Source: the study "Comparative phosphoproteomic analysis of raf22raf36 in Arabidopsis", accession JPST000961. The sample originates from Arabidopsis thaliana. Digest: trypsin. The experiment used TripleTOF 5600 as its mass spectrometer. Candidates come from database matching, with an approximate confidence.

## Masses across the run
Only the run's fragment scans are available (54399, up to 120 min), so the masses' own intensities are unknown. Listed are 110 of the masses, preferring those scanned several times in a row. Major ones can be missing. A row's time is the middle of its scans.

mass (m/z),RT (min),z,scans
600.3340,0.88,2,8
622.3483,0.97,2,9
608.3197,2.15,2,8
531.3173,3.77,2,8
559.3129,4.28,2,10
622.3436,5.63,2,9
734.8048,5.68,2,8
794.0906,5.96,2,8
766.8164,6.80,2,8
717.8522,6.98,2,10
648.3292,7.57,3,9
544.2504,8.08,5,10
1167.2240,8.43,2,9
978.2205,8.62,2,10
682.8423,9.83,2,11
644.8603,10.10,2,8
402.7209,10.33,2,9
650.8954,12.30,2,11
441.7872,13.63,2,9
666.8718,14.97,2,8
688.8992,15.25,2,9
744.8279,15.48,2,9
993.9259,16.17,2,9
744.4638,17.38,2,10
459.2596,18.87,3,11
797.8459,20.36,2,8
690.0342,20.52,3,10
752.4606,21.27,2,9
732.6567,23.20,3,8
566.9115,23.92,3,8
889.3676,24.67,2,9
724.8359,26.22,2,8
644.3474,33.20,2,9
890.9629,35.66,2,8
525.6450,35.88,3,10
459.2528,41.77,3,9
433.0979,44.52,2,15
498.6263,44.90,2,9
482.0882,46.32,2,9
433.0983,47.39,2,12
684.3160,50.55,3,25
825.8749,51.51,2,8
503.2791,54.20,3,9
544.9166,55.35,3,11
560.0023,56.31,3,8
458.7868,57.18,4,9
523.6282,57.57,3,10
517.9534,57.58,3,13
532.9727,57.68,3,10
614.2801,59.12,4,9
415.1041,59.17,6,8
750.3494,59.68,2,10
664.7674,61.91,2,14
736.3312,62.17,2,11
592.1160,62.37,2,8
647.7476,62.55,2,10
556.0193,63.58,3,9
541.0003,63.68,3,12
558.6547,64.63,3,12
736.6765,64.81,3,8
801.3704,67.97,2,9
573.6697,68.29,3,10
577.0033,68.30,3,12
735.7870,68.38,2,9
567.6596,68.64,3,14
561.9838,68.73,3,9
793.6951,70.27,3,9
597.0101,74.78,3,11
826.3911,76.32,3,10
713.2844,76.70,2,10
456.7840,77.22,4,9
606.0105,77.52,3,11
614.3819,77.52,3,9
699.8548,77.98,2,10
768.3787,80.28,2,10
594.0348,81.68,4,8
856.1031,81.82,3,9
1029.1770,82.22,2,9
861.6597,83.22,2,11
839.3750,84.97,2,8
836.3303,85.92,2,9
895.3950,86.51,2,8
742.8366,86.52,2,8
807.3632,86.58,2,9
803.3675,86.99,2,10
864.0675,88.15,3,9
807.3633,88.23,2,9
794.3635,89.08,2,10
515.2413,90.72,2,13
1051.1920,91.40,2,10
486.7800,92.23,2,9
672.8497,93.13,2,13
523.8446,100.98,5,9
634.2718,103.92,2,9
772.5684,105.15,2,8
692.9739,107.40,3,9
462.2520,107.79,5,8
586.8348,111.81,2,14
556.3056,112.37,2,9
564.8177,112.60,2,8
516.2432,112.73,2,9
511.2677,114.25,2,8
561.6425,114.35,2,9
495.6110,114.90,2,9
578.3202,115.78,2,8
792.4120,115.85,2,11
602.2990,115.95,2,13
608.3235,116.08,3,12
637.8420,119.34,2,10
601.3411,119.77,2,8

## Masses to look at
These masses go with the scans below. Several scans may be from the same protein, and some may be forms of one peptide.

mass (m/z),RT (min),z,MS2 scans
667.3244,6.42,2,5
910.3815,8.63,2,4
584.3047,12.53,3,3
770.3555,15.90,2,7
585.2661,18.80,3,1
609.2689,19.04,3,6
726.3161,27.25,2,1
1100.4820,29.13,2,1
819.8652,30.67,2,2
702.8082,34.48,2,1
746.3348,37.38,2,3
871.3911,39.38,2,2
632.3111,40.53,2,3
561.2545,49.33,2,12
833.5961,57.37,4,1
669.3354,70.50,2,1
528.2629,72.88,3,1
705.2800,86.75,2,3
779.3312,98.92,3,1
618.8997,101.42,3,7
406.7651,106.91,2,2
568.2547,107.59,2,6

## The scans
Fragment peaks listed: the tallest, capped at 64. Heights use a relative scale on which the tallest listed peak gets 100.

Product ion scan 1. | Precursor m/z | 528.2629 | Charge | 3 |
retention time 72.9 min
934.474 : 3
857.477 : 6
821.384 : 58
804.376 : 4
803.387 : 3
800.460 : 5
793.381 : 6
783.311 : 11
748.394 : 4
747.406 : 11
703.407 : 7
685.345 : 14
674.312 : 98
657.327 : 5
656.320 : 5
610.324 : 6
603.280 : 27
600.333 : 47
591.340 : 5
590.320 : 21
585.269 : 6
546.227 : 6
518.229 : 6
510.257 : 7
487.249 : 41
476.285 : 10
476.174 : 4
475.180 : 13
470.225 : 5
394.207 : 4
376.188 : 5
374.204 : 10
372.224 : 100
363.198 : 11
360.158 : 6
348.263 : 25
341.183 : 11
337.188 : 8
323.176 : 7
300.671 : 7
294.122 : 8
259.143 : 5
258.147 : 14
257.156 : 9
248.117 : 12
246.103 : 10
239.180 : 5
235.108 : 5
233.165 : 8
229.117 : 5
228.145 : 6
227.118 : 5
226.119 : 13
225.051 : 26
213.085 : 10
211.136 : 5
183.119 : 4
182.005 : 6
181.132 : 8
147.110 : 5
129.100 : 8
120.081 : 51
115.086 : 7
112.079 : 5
Peak labels: [(363.198, "y3"), (476.285, "y4"), (590.320, "y5"), (703.407, "y6"), (800.460, "y7"), (857.477, "y8"), (228.145, "b2"), (783.311, "b7"), (259.143, "y2-NH3"), (685.345, "b7-H3PO4"), (120.081, "F immonium")]
Candidate: RAPSFS(+79.97)GPLNLSTR, probability 55%; RAPS(+79.97)FSGPLNLSTR, probability 40%

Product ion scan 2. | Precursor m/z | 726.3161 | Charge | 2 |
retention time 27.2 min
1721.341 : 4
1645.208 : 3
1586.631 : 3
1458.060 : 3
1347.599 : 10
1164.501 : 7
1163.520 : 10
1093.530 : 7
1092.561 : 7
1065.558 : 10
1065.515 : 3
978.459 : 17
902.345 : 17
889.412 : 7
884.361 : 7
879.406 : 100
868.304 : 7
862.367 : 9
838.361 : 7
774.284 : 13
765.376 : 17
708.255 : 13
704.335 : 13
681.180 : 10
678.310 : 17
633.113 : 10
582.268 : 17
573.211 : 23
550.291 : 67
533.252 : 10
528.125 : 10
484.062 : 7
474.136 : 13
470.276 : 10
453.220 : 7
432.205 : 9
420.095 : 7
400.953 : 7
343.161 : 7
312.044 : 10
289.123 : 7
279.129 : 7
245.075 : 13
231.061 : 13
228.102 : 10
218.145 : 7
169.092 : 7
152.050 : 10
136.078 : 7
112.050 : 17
Peak labels: [(453.220, "y3"), (550.291, "y4"), (765.376, "y6"), (879.406, "y7"), (978.459, "y8"), (231.061, "b2"), (474.136, "b4"), (573.211, "b5"), (774.284, "b7"), (902.345, "b8"), (533.252, "y4-NH3"), (862.367, "y7-NH3"), (245.075, "internal DE"), (343.161, "internal ENV")]
Candidate: DDENVNSQPFMR, probability 99%

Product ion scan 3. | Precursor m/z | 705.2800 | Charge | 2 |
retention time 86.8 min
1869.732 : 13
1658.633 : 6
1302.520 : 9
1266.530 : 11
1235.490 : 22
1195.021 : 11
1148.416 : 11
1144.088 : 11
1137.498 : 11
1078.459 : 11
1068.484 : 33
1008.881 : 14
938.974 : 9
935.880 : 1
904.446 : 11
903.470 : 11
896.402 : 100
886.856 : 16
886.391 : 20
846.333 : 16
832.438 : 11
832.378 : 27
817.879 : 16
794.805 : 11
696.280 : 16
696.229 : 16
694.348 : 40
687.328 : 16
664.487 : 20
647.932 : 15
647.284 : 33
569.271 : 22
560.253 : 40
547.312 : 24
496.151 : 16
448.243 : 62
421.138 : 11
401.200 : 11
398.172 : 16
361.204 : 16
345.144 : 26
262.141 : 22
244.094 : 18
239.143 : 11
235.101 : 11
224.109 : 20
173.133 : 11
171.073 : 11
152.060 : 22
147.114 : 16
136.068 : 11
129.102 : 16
Peak labels: [(147.114, "y1"), (262.141, "y2"), (361.204, "y3"), (448.243, "y4"), (547.312, "y5"), (694.348, "y6"), (896.402, "y8"), (1068.484, "y10"), (1235.490, "y11"), (1148.416, "b11"), (129.102, "y1-H2O"), (1137.498, "y11-H3PO4"), (244.094, "b3-H3PO4"), (345.144, "b4-H3PO4"), (496.151, "b5-H2O"), (696.280, "precursor-H2O(2+)"), (421.138, "internal ASDM(+15.99)")]
Candidate: SSS(+79.97)TASDM(+15.99)VSVDK, probability 90%

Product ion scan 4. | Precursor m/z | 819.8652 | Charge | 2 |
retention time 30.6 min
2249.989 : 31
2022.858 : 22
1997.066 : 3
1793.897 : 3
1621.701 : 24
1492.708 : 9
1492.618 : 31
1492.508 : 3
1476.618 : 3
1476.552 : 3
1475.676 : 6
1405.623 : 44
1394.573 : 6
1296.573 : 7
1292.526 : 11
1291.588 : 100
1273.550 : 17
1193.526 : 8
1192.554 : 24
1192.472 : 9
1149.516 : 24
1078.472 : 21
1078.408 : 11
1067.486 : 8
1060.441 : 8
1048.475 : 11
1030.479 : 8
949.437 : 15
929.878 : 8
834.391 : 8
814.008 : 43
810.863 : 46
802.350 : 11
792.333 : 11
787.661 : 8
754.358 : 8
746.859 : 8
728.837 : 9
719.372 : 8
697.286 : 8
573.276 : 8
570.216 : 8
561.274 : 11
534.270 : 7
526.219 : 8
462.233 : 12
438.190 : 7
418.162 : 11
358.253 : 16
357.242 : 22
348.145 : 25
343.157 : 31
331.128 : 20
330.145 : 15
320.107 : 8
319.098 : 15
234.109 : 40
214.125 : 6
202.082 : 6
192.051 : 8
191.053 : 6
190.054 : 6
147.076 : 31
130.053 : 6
Peak labels: [(147.076, "y1"), (234.109, "y2"), (348.145, "y3"), (1048.475, "y9"), (1149.516, "y10"), (1296.573, "y11"), (343.157, "b4"), (719.372, "b7"), (834.391, "b8"), (949.437, "b9"), (1078.472, "b10"), (1291.588, "b12"), (1405.623, "b13"), (330.145, "y3-H2O"), (331.128, "y3-NH3"), (1394.573, "y12-NH3"), (697.286, "y12-H2O(2+)"), (573.276, "b6-H2O"), (1060.441, "b10-H2O"), (1273.550, "b12-H2O"), (810.863, "precursor-H2O(2+)"), (202.082, "internal NS")]
Candidate: GGLDFTKDDENVNSQ, probability 99%

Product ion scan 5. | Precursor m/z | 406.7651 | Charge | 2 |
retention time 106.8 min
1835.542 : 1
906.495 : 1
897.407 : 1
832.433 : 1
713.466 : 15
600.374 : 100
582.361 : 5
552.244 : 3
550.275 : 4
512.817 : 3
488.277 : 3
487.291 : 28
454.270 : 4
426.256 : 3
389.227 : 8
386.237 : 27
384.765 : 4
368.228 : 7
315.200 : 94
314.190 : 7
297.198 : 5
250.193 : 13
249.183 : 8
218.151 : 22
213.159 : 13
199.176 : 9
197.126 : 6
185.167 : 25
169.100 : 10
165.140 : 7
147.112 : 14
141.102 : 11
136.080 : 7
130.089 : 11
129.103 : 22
Peak labels: [(147.112, "y1"), (218.151, "y2"), (315.200, "y3"), (386.237, "y4"), (487.291, "y5"), (600.374, "y6"), (713.466, "y7"), (213.159, "b2"), (129.103, "y1-H2O"), (130.089, "y1-NH3"), (368.228, "y4-H2O"), (582.361, "y6-H2O"), (185.167, "a2")]
Candidate: VIITAPAK, probability 99%

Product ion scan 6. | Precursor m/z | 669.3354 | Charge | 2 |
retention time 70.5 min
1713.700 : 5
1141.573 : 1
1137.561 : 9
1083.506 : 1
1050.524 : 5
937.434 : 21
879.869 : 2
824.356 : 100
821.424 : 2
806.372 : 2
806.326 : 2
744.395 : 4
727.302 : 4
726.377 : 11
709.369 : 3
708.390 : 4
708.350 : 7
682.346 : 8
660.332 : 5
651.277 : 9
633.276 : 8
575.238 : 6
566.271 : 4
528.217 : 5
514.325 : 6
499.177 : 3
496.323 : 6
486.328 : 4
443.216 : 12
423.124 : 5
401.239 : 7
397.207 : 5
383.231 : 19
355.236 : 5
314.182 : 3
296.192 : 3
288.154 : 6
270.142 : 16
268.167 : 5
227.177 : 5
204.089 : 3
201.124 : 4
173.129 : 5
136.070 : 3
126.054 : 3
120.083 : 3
Peak labels: [(727.302, "y6"), (824.356, "y7"), (937.434, "y8"), (1050.524, "y9"), (1137.561, "y10"), (201.124, "b2"), (288.154, "b3"), (401.239, "b4"), (514.325, "b5"), (726.377, "y7-H3PO4"), (270.142, "b3-H2O"), (383.231, "b4-H2O"), (173.129, "a2"), (486.328, "a5"), (660.332, "precursor-H2O(2+)"), (227.177, "internal LL")]
Candidate: SLSLLPSQTS(+79.97)PK, probability 65%; SLSLLPS(+79.97)QTSPK, probability 10%; SLSLLPSQT(+79.97)SPK, probability 10%; other, probability 15%

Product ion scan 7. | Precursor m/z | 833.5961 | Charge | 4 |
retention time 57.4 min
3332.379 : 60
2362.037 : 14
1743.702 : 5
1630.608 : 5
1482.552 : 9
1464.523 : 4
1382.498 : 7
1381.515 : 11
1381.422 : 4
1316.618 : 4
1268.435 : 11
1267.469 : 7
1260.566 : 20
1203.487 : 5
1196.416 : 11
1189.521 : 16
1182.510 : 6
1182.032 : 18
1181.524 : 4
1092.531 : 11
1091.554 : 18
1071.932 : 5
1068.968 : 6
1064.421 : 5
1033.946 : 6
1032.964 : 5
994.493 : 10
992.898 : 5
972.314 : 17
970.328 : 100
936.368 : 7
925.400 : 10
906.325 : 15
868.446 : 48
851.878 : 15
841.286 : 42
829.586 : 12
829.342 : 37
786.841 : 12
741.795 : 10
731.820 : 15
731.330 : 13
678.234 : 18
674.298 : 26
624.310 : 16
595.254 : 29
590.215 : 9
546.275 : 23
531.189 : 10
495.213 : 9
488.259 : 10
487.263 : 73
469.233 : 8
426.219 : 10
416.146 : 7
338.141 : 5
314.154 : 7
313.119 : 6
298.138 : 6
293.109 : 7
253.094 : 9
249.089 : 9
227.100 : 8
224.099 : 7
Peak labels: [(487.263, "y5"), (624.310, "y6"), (868.446, "y8"), (1189.521, "y11"), (595.254, "y11(2+)"), (1260.566, "y12"), (674.298, "y13(2+)"), (731.330, "y14(2+)"), (851.878, "y16(2+)"), (925.400, "y17(2+)"), (1032.964, "y19(2+)"), (2362.037, "y22"), (1181.524, "y22(2+)"), (253.094, "b2"), (531.189, "b4"), (841.286, "b6"), (970.328, "b7"), (1196.416, "b9"), (1267.469, "b10"), (1381.515, "b11"), (1482.552, "b12"), (992.898, "b16(2+)"), (1071.932, "b18(2+)"), (426.219, "y8-NH3(2+)"), (469.233, "y9-H3PO4(2+)"), (994.493, "y10-H3PO4"), (1091.554, "y11-H3PO4"), (546.275, "y11-H3PO4(2+)"), (786.841, "y15-NH3(2+)"), (906.325, "b7-CH4SO"), (1464.523, "b12-H2O"), (829.342, "precursor-NH3(4+)"), (249.089, "internal TM(+15.99)"), (298.138, "internal PEA"), (829.586, "precursor-NH3(4+)+i")]
Candidate: DHYDM(+15.99)YEPEANTM(+15.99)LQNSAPGS(+79.97)PFHPAGSR, probability 99%

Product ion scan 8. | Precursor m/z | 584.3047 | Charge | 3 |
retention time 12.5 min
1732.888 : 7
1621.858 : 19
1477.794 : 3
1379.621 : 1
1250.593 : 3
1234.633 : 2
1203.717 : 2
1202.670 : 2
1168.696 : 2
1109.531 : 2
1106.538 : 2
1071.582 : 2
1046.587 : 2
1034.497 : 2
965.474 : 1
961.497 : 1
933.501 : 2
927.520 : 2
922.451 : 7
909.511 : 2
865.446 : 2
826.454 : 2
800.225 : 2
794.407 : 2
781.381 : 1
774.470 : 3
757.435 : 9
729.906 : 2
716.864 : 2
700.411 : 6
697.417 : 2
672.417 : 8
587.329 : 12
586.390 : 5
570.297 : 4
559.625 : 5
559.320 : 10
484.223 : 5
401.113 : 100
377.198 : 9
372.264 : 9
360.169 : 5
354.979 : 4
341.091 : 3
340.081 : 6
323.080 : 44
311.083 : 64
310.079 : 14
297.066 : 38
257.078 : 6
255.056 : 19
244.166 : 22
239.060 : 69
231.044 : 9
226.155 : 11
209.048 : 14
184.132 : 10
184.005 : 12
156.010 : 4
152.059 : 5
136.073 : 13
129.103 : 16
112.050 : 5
Peak labels: [(244.166, "y2"), (372.264, "y3"), (586.390, "y5"), (794.407, "y12(2+)"), (377.198, "b3"), (587.329, "b5"), (700.411, "b6"), (757.435, "b7"), (1379.621, "b10"), (129.103, "y1-H2O"), (226.155, "y2-H2O"), (360.169, "b3-NH3"), (570.297, "b5-NH3"), (672.417, "a6"), (136.073, "Y immonium")]
Candidate: YGRPLLGC(+305.07)TIKPK, probability 40%; other, probability 60%

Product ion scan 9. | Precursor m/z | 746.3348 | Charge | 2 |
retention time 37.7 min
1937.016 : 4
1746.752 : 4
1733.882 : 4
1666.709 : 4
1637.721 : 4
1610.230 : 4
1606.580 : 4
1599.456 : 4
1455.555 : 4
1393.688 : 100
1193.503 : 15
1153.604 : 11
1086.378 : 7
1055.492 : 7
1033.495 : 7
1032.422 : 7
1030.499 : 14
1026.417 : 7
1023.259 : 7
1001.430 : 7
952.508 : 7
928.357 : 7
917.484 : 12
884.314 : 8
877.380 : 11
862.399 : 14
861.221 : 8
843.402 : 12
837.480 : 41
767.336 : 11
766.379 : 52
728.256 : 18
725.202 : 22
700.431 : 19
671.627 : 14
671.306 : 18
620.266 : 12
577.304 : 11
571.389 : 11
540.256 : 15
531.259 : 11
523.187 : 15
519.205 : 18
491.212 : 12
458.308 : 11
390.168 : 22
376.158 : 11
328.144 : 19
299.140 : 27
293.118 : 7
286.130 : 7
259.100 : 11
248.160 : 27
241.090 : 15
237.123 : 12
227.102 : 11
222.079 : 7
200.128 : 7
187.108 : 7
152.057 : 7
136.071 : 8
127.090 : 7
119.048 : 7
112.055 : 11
Peak labels: [(458.308, "y4"), (571.389, "y5"), (700.431, "y6"), (837.480, "y7"), (952.508, "y8"), (1153.604, "y10"), (577.304, "y10(2+)"), (241.090, "b3-H3PO4")]
Candidate: GNS(+79.97)SNDHELGILR, probability 70%; GNSS(+79.97)NDHELGILR, probability 20%

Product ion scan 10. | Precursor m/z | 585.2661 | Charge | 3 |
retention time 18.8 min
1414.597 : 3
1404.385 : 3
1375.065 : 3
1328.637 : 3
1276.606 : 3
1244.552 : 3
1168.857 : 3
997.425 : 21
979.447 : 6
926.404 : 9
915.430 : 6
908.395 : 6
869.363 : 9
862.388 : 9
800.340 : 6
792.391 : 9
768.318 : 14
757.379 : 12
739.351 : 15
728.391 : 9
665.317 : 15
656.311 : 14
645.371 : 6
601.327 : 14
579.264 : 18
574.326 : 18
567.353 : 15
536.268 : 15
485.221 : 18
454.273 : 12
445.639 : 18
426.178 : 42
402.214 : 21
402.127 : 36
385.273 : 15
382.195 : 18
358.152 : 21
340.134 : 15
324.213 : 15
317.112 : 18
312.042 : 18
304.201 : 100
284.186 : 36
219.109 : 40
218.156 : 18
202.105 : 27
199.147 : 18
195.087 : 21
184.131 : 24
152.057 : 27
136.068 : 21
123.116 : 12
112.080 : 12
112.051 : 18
Peak labels: [(536.268, "y4"), (665.317, "y5"), (768.318, "y6"), (869.363, "y7"), (926.404, "y8"), (997.425, "y9"), (195.087, "b2"), (358.152, "b3"), (656.311, "b6"), (426.178, "y7-H2O(2+)"), (862.388, "y8-CH4SO"), (908.395, "y8-H2O"), (340.134, "b3-H2O"), (739.351, "b7-H2O"), (485.221, "b10-NH3(2+)"), (579.264, "precursor-H2O(3+)")]
Candidate: GHYLNATAGTCEEM(+15.99)IK, probability 50%; GHYLNATAGTCEEM(+15.99)LK, probability 50%

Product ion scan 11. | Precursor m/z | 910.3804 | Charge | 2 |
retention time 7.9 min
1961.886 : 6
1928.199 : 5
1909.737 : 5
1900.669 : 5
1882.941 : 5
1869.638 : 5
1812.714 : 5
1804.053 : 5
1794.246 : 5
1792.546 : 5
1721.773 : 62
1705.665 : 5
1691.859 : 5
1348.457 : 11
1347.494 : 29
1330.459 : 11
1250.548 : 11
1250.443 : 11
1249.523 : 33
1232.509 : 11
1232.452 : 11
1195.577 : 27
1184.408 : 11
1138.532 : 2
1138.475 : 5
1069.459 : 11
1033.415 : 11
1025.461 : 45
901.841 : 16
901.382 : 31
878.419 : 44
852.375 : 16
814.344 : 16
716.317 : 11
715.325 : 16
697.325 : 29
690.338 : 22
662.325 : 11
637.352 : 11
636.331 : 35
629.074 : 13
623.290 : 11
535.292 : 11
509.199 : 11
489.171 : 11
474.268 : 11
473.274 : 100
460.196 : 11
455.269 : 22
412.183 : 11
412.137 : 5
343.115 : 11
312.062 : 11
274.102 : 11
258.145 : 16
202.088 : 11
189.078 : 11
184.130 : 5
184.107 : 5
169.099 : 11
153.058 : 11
Peak labels: [(473.274, "y4"), (636.331, "y5"), (878.419, "y7"), (1025.461, "y8"), (1195.577, "y10"), (690.338, "y12(2+)"), (274.102, "b3"), (1184.408, "b11"), (1347.494, "b12"), (258.145, "y2-NH3"), (455.269, "y4-H2O"), (697.325, "b8-H3PO4"), (1249.523, "b12-H3PO4"), (1330.459, "b12-NH3"), (901.382, "precursor-H2O(2+)")]
Candidate: SGES(+79.97)PSGLM(+15.99)NQYPTQK, probability 90%

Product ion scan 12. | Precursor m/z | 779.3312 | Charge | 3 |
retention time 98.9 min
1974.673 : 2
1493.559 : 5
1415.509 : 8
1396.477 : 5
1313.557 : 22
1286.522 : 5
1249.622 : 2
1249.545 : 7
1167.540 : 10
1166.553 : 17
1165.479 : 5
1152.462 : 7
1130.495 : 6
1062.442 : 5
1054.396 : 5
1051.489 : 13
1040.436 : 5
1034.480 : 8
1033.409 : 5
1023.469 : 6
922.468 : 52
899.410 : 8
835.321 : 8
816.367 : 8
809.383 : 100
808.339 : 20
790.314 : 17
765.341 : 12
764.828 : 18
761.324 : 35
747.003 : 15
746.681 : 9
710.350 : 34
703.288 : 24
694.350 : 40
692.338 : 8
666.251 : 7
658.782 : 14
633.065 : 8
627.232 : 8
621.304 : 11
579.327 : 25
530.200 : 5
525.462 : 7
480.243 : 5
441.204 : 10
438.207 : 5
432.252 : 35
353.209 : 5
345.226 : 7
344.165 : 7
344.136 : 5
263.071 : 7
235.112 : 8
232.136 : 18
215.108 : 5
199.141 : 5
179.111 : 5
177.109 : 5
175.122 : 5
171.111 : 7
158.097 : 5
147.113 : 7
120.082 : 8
Peak labels: [(175.122, "y1"), (232.136, "y2"), (345.226, "y3"), (432.252, "y4"), (579.327, "y5"), (694.350, "y6"), (809.383, "y7"), (922.468, "y8"), (1051.489, "y9"), (1166.553, "y10"), (1313.557, "y11"), (764.828, "y13(2+)"), (899.410, "y16(2+)"), (808.339, "b8"), (1034.480, "y9-NH3"), (441.204, "b5-H3PO4"), (710.350, "b8-H3PO4"), (790.314, "b8-H2O"), (1152.462, "b11-H2O"), (746.681, "precursor-H3PO4(3+)"), (263.071, "internal M(+15.99)D"), (120.082, "F immonium")]
Candidate: ASVNS(+79.97)PTASQM(+15.99)DELDDFSIGR, probability 80%; AS(+79.97)VNSPTASQM(+15.99)DELDDFSIGR, probability 15%

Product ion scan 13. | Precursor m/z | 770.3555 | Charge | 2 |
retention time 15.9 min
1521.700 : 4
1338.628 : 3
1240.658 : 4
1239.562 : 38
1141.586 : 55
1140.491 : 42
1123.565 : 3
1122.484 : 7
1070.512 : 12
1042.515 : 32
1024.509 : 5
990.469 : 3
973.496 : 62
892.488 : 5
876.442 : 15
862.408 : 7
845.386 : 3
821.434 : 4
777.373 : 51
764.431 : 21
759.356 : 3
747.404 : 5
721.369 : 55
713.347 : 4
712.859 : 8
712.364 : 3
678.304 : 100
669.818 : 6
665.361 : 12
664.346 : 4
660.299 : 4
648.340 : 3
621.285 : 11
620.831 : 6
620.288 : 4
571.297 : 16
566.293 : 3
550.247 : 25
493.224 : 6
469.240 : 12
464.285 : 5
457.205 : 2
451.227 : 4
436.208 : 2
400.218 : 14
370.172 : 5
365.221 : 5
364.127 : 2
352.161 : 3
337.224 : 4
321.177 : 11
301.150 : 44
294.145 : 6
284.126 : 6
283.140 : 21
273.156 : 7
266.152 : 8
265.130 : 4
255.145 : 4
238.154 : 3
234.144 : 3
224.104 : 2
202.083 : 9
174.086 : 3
Peak labels: [(234.144, "y2"), (321.177, "y3"), (436.208, "y4"), (493.224, "y5"), (550.247, "y6"), (621.285, "y7"), (678.304, "y8"), (777.373, "y9"), (876.442, "y10"), (973.496, "y11"), (1140.491, "y12"), (1239.562, "y13"), (620.288, "y13(2+)"), (1338.628, "y14"), (669.818, "y14(2+)"), (202.083, "b2"), (301.150, "b3"), (400.218, "b4"), (862.408, "b8"), (990.469, "b10"), (660.299, "y8-H2O"), (759.356, "y9-H2O"), (1042.515, "y12-H3PO4"), (1122.484, "y12-H2O"), (1141.586, "y13-H3PO4"), (571.297, "y13-H3PO4(2+)"), (1240.658, "y14-H3PO4"), (620.831, "y14-H3PO4(2+)"), (664.346, "y15-H3PO4(2+)"), (283.140, "b3-H2O"), (284.126, "b3-NH3"), (469.240, "b5-H3PO4"), (566.293, "b6-H3PO4"), (665.361, "b7-H3PO4"), (764.431, "b8-H3PO4"), (845.386, "b8-NH3"), (892.488, "b10-H3PO4"), (174.086, "a2"), (273.156, "a3"), (721.369, "precursor-H3PO4(2+)"), (364.127, "internal VS(+79.97)P")]
Candidate: NSVVS(+79.97)PVVGAGGDSSK, probability 99%

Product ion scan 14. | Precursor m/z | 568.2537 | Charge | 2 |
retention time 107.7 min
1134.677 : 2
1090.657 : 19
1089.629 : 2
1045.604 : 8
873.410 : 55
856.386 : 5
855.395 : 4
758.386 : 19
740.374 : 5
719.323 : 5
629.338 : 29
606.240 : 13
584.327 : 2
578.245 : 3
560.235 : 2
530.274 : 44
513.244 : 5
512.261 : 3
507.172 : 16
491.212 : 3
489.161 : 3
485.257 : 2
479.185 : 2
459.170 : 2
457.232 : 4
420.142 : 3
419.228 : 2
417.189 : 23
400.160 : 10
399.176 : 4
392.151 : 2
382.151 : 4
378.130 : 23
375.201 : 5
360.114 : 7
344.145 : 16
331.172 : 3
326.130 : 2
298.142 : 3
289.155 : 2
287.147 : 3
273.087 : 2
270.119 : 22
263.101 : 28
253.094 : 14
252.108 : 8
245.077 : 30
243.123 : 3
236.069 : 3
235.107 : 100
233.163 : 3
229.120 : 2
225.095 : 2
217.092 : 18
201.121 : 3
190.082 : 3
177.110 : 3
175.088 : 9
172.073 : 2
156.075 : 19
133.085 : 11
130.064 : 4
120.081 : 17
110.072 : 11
Peak labels: [(156.075, "y1"), (270.119, "y2"), (417.189, "y3"), (530.274, "y4"), (629.338, "y5"), (758.386, "y6"), (873.410, "y7"), (263.101, "b2"), (378.130, "b3"), (507.172, "b4"), (606.240, "b5"), (719.323, "b6"), (252.108, "y2-H2O"), (253.094, "y2-NH3"), (399.176, "y3-H2O"), (400.160, "y3-NH3"), (512.261, "y4-H2O"), (513.244, "y4-NH3"), (740.374, "y6-H2O"), (855.395, "y7-H2O"), (856.386, "y7-NH3"), (360.114, "b3-H2O"), (489.161, "b4-H2O"), (235.107, "a2"), (578.245, "a5"), (201.121, "internal EV-CO"), (229.120, "internal EV"), (245.077, "internal DE"), (344.145, "internal DEV"), (375.201, "internal LFN"), (457.232, "internal DEVL"), (491.212, "internal FDEV"), (110.072, "H immonium"), (120.081, "F immonium")]
Candidate: DFDEVLFNH, probability 99%

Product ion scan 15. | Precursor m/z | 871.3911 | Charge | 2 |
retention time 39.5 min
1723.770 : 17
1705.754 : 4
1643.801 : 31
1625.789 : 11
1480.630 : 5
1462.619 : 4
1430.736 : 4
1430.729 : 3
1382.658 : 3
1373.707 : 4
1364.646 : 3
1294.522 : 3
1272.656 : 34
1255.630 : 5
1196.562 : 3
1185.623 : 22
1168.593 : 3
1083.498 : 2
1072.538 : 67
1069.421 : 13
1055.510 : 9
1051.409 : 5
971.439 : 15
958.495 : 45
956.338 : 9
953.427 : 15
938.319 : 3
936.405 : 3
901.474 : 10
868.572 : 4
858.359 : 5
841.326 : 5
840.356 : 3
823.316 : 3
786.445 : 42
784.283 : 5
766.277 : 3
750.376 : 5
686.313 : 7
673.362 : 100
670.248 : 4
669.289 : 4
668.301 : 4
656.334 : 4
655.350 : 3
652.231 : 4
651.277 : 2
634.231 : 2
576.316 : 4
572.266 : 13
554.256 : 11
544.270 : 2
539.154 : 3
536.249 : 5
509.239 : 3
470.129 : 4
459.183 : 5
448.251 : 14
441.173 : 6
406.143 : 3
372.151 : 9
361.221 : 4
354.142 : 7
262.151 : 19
Peak labels: [(262.151, "y2"), (361.221, "y3"), (448.251, "y4"), (576.316, "y5"), (673.362, "y6"), (786.445, "y7"), (901.474, "y8"), (958.495, "y9"), (1072.538, "y10"), (1185.623, "y11"), (1272.656, "y12"), (1373.707, "y13"), (1430.729, "y14"), (470.129, "b5"), (670.248, "b7"), (784.283, "b8"), (956.338, "b10"), (1069.421, "b11"), (1294.522, "b13"), (1480.630, "b15"), (655.350, "y6-H2O"), (656.334, "y6-NH3"), (1055.510, "y10-NH3"), (1168.593, "y11-NH3"), (1255.630, "y12-NH3"), (750.376, "y15-H3PO4(2+)"), (372.151, "b5-H3PO4"), (459.183, "b6-H3PO4"), (539.154, "b6-H2O"), (572.266, "b7-H3PO4"), (652.231, "b7-H2O"), (686.313, "b8-H3PO4"), (766.277, "b8-H2O"), (858.359, "b10-H3PO4"), (938.319, "b10-H2O"), (971.439, "b11-H3PO4"), (1051.409, "b11-H2O"), (1196.562, "b13-H3PO4"), (1382.658, "b15-H3PO4"), (1462.619, "b15-H2O")]
Candidate: SGS(+79.97)GTSLNGDLPQSVSR, probability 95%

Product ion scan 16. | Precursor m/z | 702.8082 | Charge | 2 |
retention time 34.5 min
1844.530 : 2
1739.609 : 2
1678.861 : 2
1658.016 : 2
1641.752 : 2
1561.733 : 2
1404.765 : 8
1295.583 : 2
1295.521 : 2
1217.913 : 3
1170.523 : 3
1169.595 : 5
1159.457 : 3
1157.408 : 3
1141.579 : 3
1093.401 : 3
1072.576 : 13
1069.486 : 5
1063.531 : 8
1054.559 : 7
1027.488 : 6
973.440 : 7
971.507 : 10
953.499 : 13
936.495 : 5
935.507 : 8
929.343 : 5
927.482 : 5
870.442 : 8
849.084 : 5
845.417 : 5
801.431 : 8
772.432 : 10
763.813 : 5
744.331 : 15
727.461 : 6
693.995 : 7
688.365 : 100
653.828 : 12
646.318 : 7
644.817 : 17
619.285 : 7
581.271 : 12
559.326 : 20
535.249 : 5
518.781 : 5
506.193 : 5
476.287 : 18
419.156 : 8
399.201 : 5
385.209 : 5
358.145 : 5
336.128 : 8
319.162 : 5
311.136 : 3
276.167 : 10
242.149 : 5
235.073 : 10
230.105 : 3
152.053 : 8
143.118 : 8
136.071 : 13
Peak labels: [(276.167, "y2"), (476.287, "y4"), (688.365, "y6"), (801.431, "y7"), (1069.486, "y9"), (535.249, "y9(2+)"), (1170.523, "y10"), (235.073, "b2"), (336.128, "b3"), (929.343, "b8"), (971.507, "y9-H3PO4"), (1072.576, "y10-H3PO4"), (419.156, "b4-H2O"), (506.193, "b5-H3PO4"), (619.285, "b6-H3PO4"), (653.828, "precursor-H3PO4(2+)")]
Candidate: M(+15.99)STTS(+79.97)LPDSITR, probability 55%; M(+15.99)STT(+79.97)SLPDSITR, probability 45%

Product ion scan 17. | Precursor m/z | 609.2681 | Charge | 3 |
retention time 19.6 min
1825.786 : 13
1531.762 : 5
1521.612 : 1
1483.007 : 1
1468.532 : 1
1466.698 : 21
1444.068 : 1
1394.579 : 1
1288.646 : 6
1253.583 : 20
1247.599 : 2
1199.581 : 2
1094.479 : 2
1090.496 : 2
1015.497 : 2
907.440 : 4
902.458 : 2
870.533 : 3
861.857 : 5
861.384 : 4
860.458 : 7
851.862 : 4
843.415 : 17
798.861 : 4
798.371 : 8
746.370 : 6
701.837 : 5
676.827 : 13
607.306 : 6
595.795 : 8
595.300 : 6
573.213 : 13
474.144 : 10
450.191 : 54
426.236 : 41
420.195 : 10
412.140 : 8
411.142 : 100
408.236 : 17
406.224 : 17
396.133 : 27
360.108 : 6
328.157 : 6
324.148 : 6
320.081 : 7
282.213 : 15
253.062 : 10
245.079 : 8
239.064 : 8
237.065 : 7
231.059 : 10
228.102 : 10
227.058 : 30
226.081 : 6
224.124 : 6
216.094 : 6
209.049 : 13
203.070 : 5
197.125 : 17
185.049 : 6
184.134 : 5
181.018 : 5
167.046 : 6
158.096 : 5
Peak labels: [(1253.583, "y9"), (676.827, "y10(2+)"), (1466.698, "y11"), (798.371, "y12(2+)"), (231.059, "b2"), (360.108, "b3"), (474.144, "b4"), (573.213, "b5"), (1825.786, "precursor")]
Candidate: DDENVNSQPFM(+31.99)RWR, probability 25%; DDENVNSQPFMRW(+31.99)R, probability 10%; other, probability 65%

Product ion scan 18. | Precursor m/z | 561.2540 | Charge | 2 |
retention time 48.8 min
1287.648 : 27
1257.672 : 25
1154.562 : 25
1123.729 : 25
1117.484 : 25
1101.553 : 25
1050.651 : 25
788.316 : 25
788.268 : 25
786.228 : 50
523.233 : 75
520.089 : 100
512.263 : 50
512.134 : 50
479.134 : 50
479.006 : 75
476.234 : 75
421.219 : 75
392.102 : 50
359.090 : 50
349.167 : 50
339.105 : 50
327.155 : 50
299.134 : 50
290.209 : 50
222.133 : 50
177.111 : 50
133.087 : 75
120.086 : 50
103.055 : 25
Peak labels: -
Candidate: no reliable match

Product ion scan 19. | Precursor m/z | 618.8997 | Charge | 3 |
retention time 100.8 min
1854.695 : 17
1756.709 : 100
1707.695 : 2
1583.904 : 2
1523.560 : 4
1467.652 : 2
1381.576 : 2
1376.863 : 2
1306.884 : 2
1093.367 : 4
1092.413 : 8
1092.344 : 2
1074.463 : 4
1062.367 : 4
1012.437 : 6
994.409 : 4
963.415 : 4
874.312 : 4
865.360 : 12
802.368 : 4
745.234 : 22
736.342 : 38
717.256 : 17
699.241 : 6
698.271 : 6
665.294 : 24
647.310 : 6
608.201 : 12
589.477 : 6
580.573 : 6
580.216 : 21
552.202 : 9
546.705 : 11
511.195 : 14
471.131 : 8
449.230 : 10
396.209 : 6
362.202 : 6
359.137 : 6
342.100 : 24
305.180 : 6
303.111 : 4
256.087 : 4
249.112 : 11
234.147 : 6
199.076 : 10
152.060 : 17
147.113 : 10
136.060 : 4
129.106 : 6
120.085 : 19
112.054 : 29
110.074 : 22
Peak labels: [(147.113, "y1"), (234.147, "y2"), (305.180, "y3"), (362.202, "y4"), (449.230, "y5"), (736.342, "y8"), (647.310, "y7-H2O"), (471.131, "b4-H3PO4"), (608.201, "b5-H3PO4"), (511.195, "b8-H3PO4(2+)"), (1092.413, "b9-H3PO4"), (546.705, "b9-H3PO4(2+)"), (698.271, "b12-H3PO4(2+)"), (1523.560, "b14-H3PO4"), (110.074, "H immonium")]
Candidate: (+42.01)-S(+79.97)DDEHHFEASESGASK, probability 99%

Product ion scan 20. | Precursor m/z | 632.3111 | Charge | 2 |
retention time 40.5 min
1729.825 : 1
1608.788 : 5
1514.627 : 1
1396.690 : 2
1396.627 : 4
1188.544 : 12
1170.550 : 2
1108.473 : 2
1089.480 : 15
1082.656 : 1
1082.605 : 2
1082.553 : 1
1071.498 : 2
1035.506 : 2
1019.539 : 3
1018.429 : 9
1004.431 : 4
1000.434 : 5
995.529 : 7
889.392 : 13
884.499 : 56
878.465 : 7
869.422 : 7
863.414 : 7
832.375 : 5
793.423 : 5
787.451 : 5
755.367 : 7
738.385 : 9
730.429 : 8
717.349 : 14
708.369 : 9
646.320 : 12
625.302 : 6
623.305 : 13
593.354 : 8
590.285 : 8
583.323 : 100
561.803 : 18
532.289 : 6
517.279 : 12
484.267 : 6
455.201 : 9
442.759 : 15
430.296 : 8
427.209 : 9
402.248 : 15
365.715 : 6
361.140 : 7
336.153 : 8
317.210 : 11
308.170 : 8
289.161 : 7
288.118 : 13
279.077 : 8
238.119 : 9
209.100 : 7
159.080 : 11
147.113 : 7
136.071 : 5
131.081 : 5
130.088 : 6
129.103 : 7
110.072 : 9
Peak labels: [(147.113, "y1"), (430.296, "y4"), (593.354, "y5"), (730.429, "y6"), (365.715, "y6(2+)"), (787.451, "y7"), (884.499, "y8"), (442.759, "y8(2+)"), (1082.605, "y10"), (279.077, "b2"), (1004.431, "b9"), (129.103, "y1-H2O"), (130.088, "y1-NH3"), (484.267, "y9-H2O(2+)"), (1019.539, "b10-H3PO4"), (583.323, "precursor-H3PO4(2+)"), (623.305, "precursor-H2O(2+)"), (110.072, "H immonium")]
Candidate: T(+79.97)PTPGHYLGLK, probability 98%
Probable co-eluting peptide: TGEVIAHVAEGDAEDINR (3+, m/z 632.64): b3 288.118, y2 289.161, y3 402.248, y4 517.279, y5 646.320, b7 708.369, y10 1089.480

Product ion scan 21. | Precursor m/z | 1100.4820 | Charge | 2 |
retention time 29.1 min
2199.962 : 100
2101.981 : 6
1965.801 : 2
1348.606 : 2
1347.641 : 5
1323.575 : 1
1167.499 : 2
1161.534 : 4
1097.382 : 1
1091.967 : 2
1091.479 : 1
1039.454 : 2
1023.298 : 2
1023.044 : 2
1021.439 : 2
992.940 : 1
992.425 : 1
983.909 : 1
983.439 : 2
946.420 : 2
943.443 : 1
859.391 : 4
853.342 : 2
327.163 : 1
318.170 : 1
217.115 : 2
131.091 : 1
Peak labels: [(217.115, "y2"), (318.170, "y3"), (859.391, "y8"), (946.420, "y9"), (1161.534, "y11"), (1347.641, "y13"), (853.342, "b8"), (1039.454, "b10"), (1167.499, "b11"), (992.425, "b19(2+)"), (327.163, "b4-H3PO4"), (1021.439, "b10-H2O"), (1323.575, "b13-H2O"), (1965.801, "b19-H2O"), (943.443, "b19-H3PO4(2+)"), (983.439, "b19-H2O(2+)"), (983.909, "b19-NH3(2+)"), (1091.479, "precursor-H2O(2+)"), (1091.967, "precursor-NH3(2+)"), (2199.962, "precursor")]
Candidate: TVGS(+79.97)SNNISVQSSPSHGYTPT, probability 45%; TVGSS(+79.97)NNISVQSSPSHGYTPT, probability 25%; T(+79.97)VGSSNNISVQSSPSHGYTPT, probability 15%; other, probability 15%

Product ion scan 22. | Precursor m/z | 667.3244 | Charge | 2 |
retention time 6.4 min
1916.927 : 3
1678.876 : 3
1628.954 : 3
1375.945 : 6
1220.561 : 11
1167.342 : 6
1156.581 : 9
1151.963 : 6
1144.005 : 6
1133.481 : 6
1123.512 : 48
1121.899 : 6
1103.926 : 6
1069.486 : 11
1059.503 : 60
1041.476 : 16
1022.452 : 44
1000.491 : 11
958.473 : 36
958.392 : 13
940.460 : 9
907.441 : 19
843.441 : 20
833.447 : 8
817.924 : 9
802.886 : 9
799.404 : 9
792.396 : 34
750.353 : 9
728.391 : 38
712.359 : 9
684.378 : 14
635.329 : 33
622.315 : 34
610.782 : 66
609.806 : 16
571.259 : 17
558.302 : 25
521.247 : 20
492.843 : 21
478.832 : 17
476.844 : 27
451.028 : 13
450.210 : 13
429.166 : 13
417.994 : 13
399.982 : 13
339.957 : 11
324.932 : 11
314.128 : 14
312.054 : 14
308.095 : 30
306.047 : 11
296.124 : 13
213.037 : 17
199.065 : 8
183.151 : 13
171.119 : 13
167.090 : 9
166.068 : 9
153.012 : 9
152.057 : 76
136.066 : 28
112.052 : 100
Peak labels: [(450.210, "y3"), (521.247, "y4"), (792.396, "y7"), (907.441, "y8"), (1022.452, "y9"), (1123.512, "y10"), (1220.561, "y11"), (610.782, "y11(2+)"), (712.359, "b7"), (558.302, "y5-CH4SO"), (1059.503, "y10-CH4SO"), (183.151, "a2"), (635.329, "precursor-CH4SO(2+)")]
Candidate: LPTDDGLTAQM(+15.99)R, probability 99%

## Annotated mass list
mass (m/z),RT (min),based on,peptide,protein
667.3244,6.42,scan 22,LPTDDGLTAQM(+15.99)R,ELF5A-2
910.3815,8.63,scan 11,SGES(+79.97)PSGLM(+15.99)NQYPTQK,ATG13A
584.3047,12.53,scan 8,YGRPLLGC(+305.07)TIKPK (only a guess),"rbcL, if the peptide is right"
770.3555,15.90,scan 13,NSVVS(+79.97)PVVGAGGDSSK,RS2Z33
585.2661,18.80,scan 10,GHYLNATAGTCEEM(+15.99)IK (I or L uncertain),rbcL (or a close relative)
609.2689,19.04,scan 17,DDENVNSQPFM(+31.99)RWR (only a guess),"rbcL (or a close relative), if the peptide is right"
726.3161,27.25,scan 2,DDENVNSQPFMR,rbcL (or a close relative)
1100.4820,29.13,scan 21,TVGS(+79.97)SNNISVQSSPSHGYTPT (site uncertain),hypothetical protein (A0A384LLQ1)
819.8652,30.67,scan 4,GGLDFTKDDENVNSQ,rbcL
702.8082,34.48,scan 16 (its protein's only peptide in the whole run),M(+15.99)STTS(+79.97)LPDSITR (site uncertain),SIK1 (rests on one peptide)
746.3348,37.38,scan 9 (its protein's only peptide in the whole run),GNS(+79.97)SNDHELGILR (site uncertain),RBOHD (rests on one peptide)
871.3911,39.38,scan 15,SGS(+79.97)GTSLNGDLPQSVSR,MAG5
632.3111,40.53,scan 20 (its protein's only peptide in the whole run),T(+79.97)PTPGHYLGLK,hypothetical protein (A0A7G2F675) (rests on one peptide)
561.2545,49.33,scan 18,not assigned,-
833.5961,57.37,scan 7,DHYDM(+15.99)YEPEANTM(+15.99)LQNSAPGS(+79.97)PFHPAGSR,Phospholipase-like protein (PEARLI 4) family protein (A0A1P8B5D8)
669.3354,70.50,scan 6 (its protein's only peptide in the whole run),SLSLLPSQTS(+79.97)PK (uncertain),"MKP1, if the peptide is right (rests on one peptide)"
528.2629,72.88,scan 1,RAPSFS(+79.97)GPLNLSTR (site uncertain),Protein kinase superfamily protein (A0A1P8B4A5)
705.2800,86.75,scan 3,SSS(+79.97)TASDM(+15.99)VSVDK,BHLH130
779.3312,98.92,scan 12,ASVNS(+79.97)PTASQM(+15.99)DELDDFSIGR (site uncertain),AUXI1 (or a close relative)
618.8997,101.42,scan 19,(+42.01)-S(+79.97)DDEHHFEASESGASK,ELF5A-2
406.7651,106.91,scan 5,VIITAPAK,GAPB
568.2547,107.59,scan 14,DFDEVLFNH,HSP70-14 (or a close relative)

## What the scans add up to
- Scans 2, 4 and 10: 3 peptides of Ribulose bisphosphate carboxylase large chain (rbcL, O03042). These scans cover residues 195-213 and 237-252 of its 479 residues. 2 of the peptides could also come from a close relative. Scans 8 and 17 may belong here too.
- Scans 19 and 22: 2 peptides of Eukaryotic translation initiation factor 5A-2 (ELF5A-2, Q93VP3). These scans cover residues 2-17 and 116-127 of its 159 residues.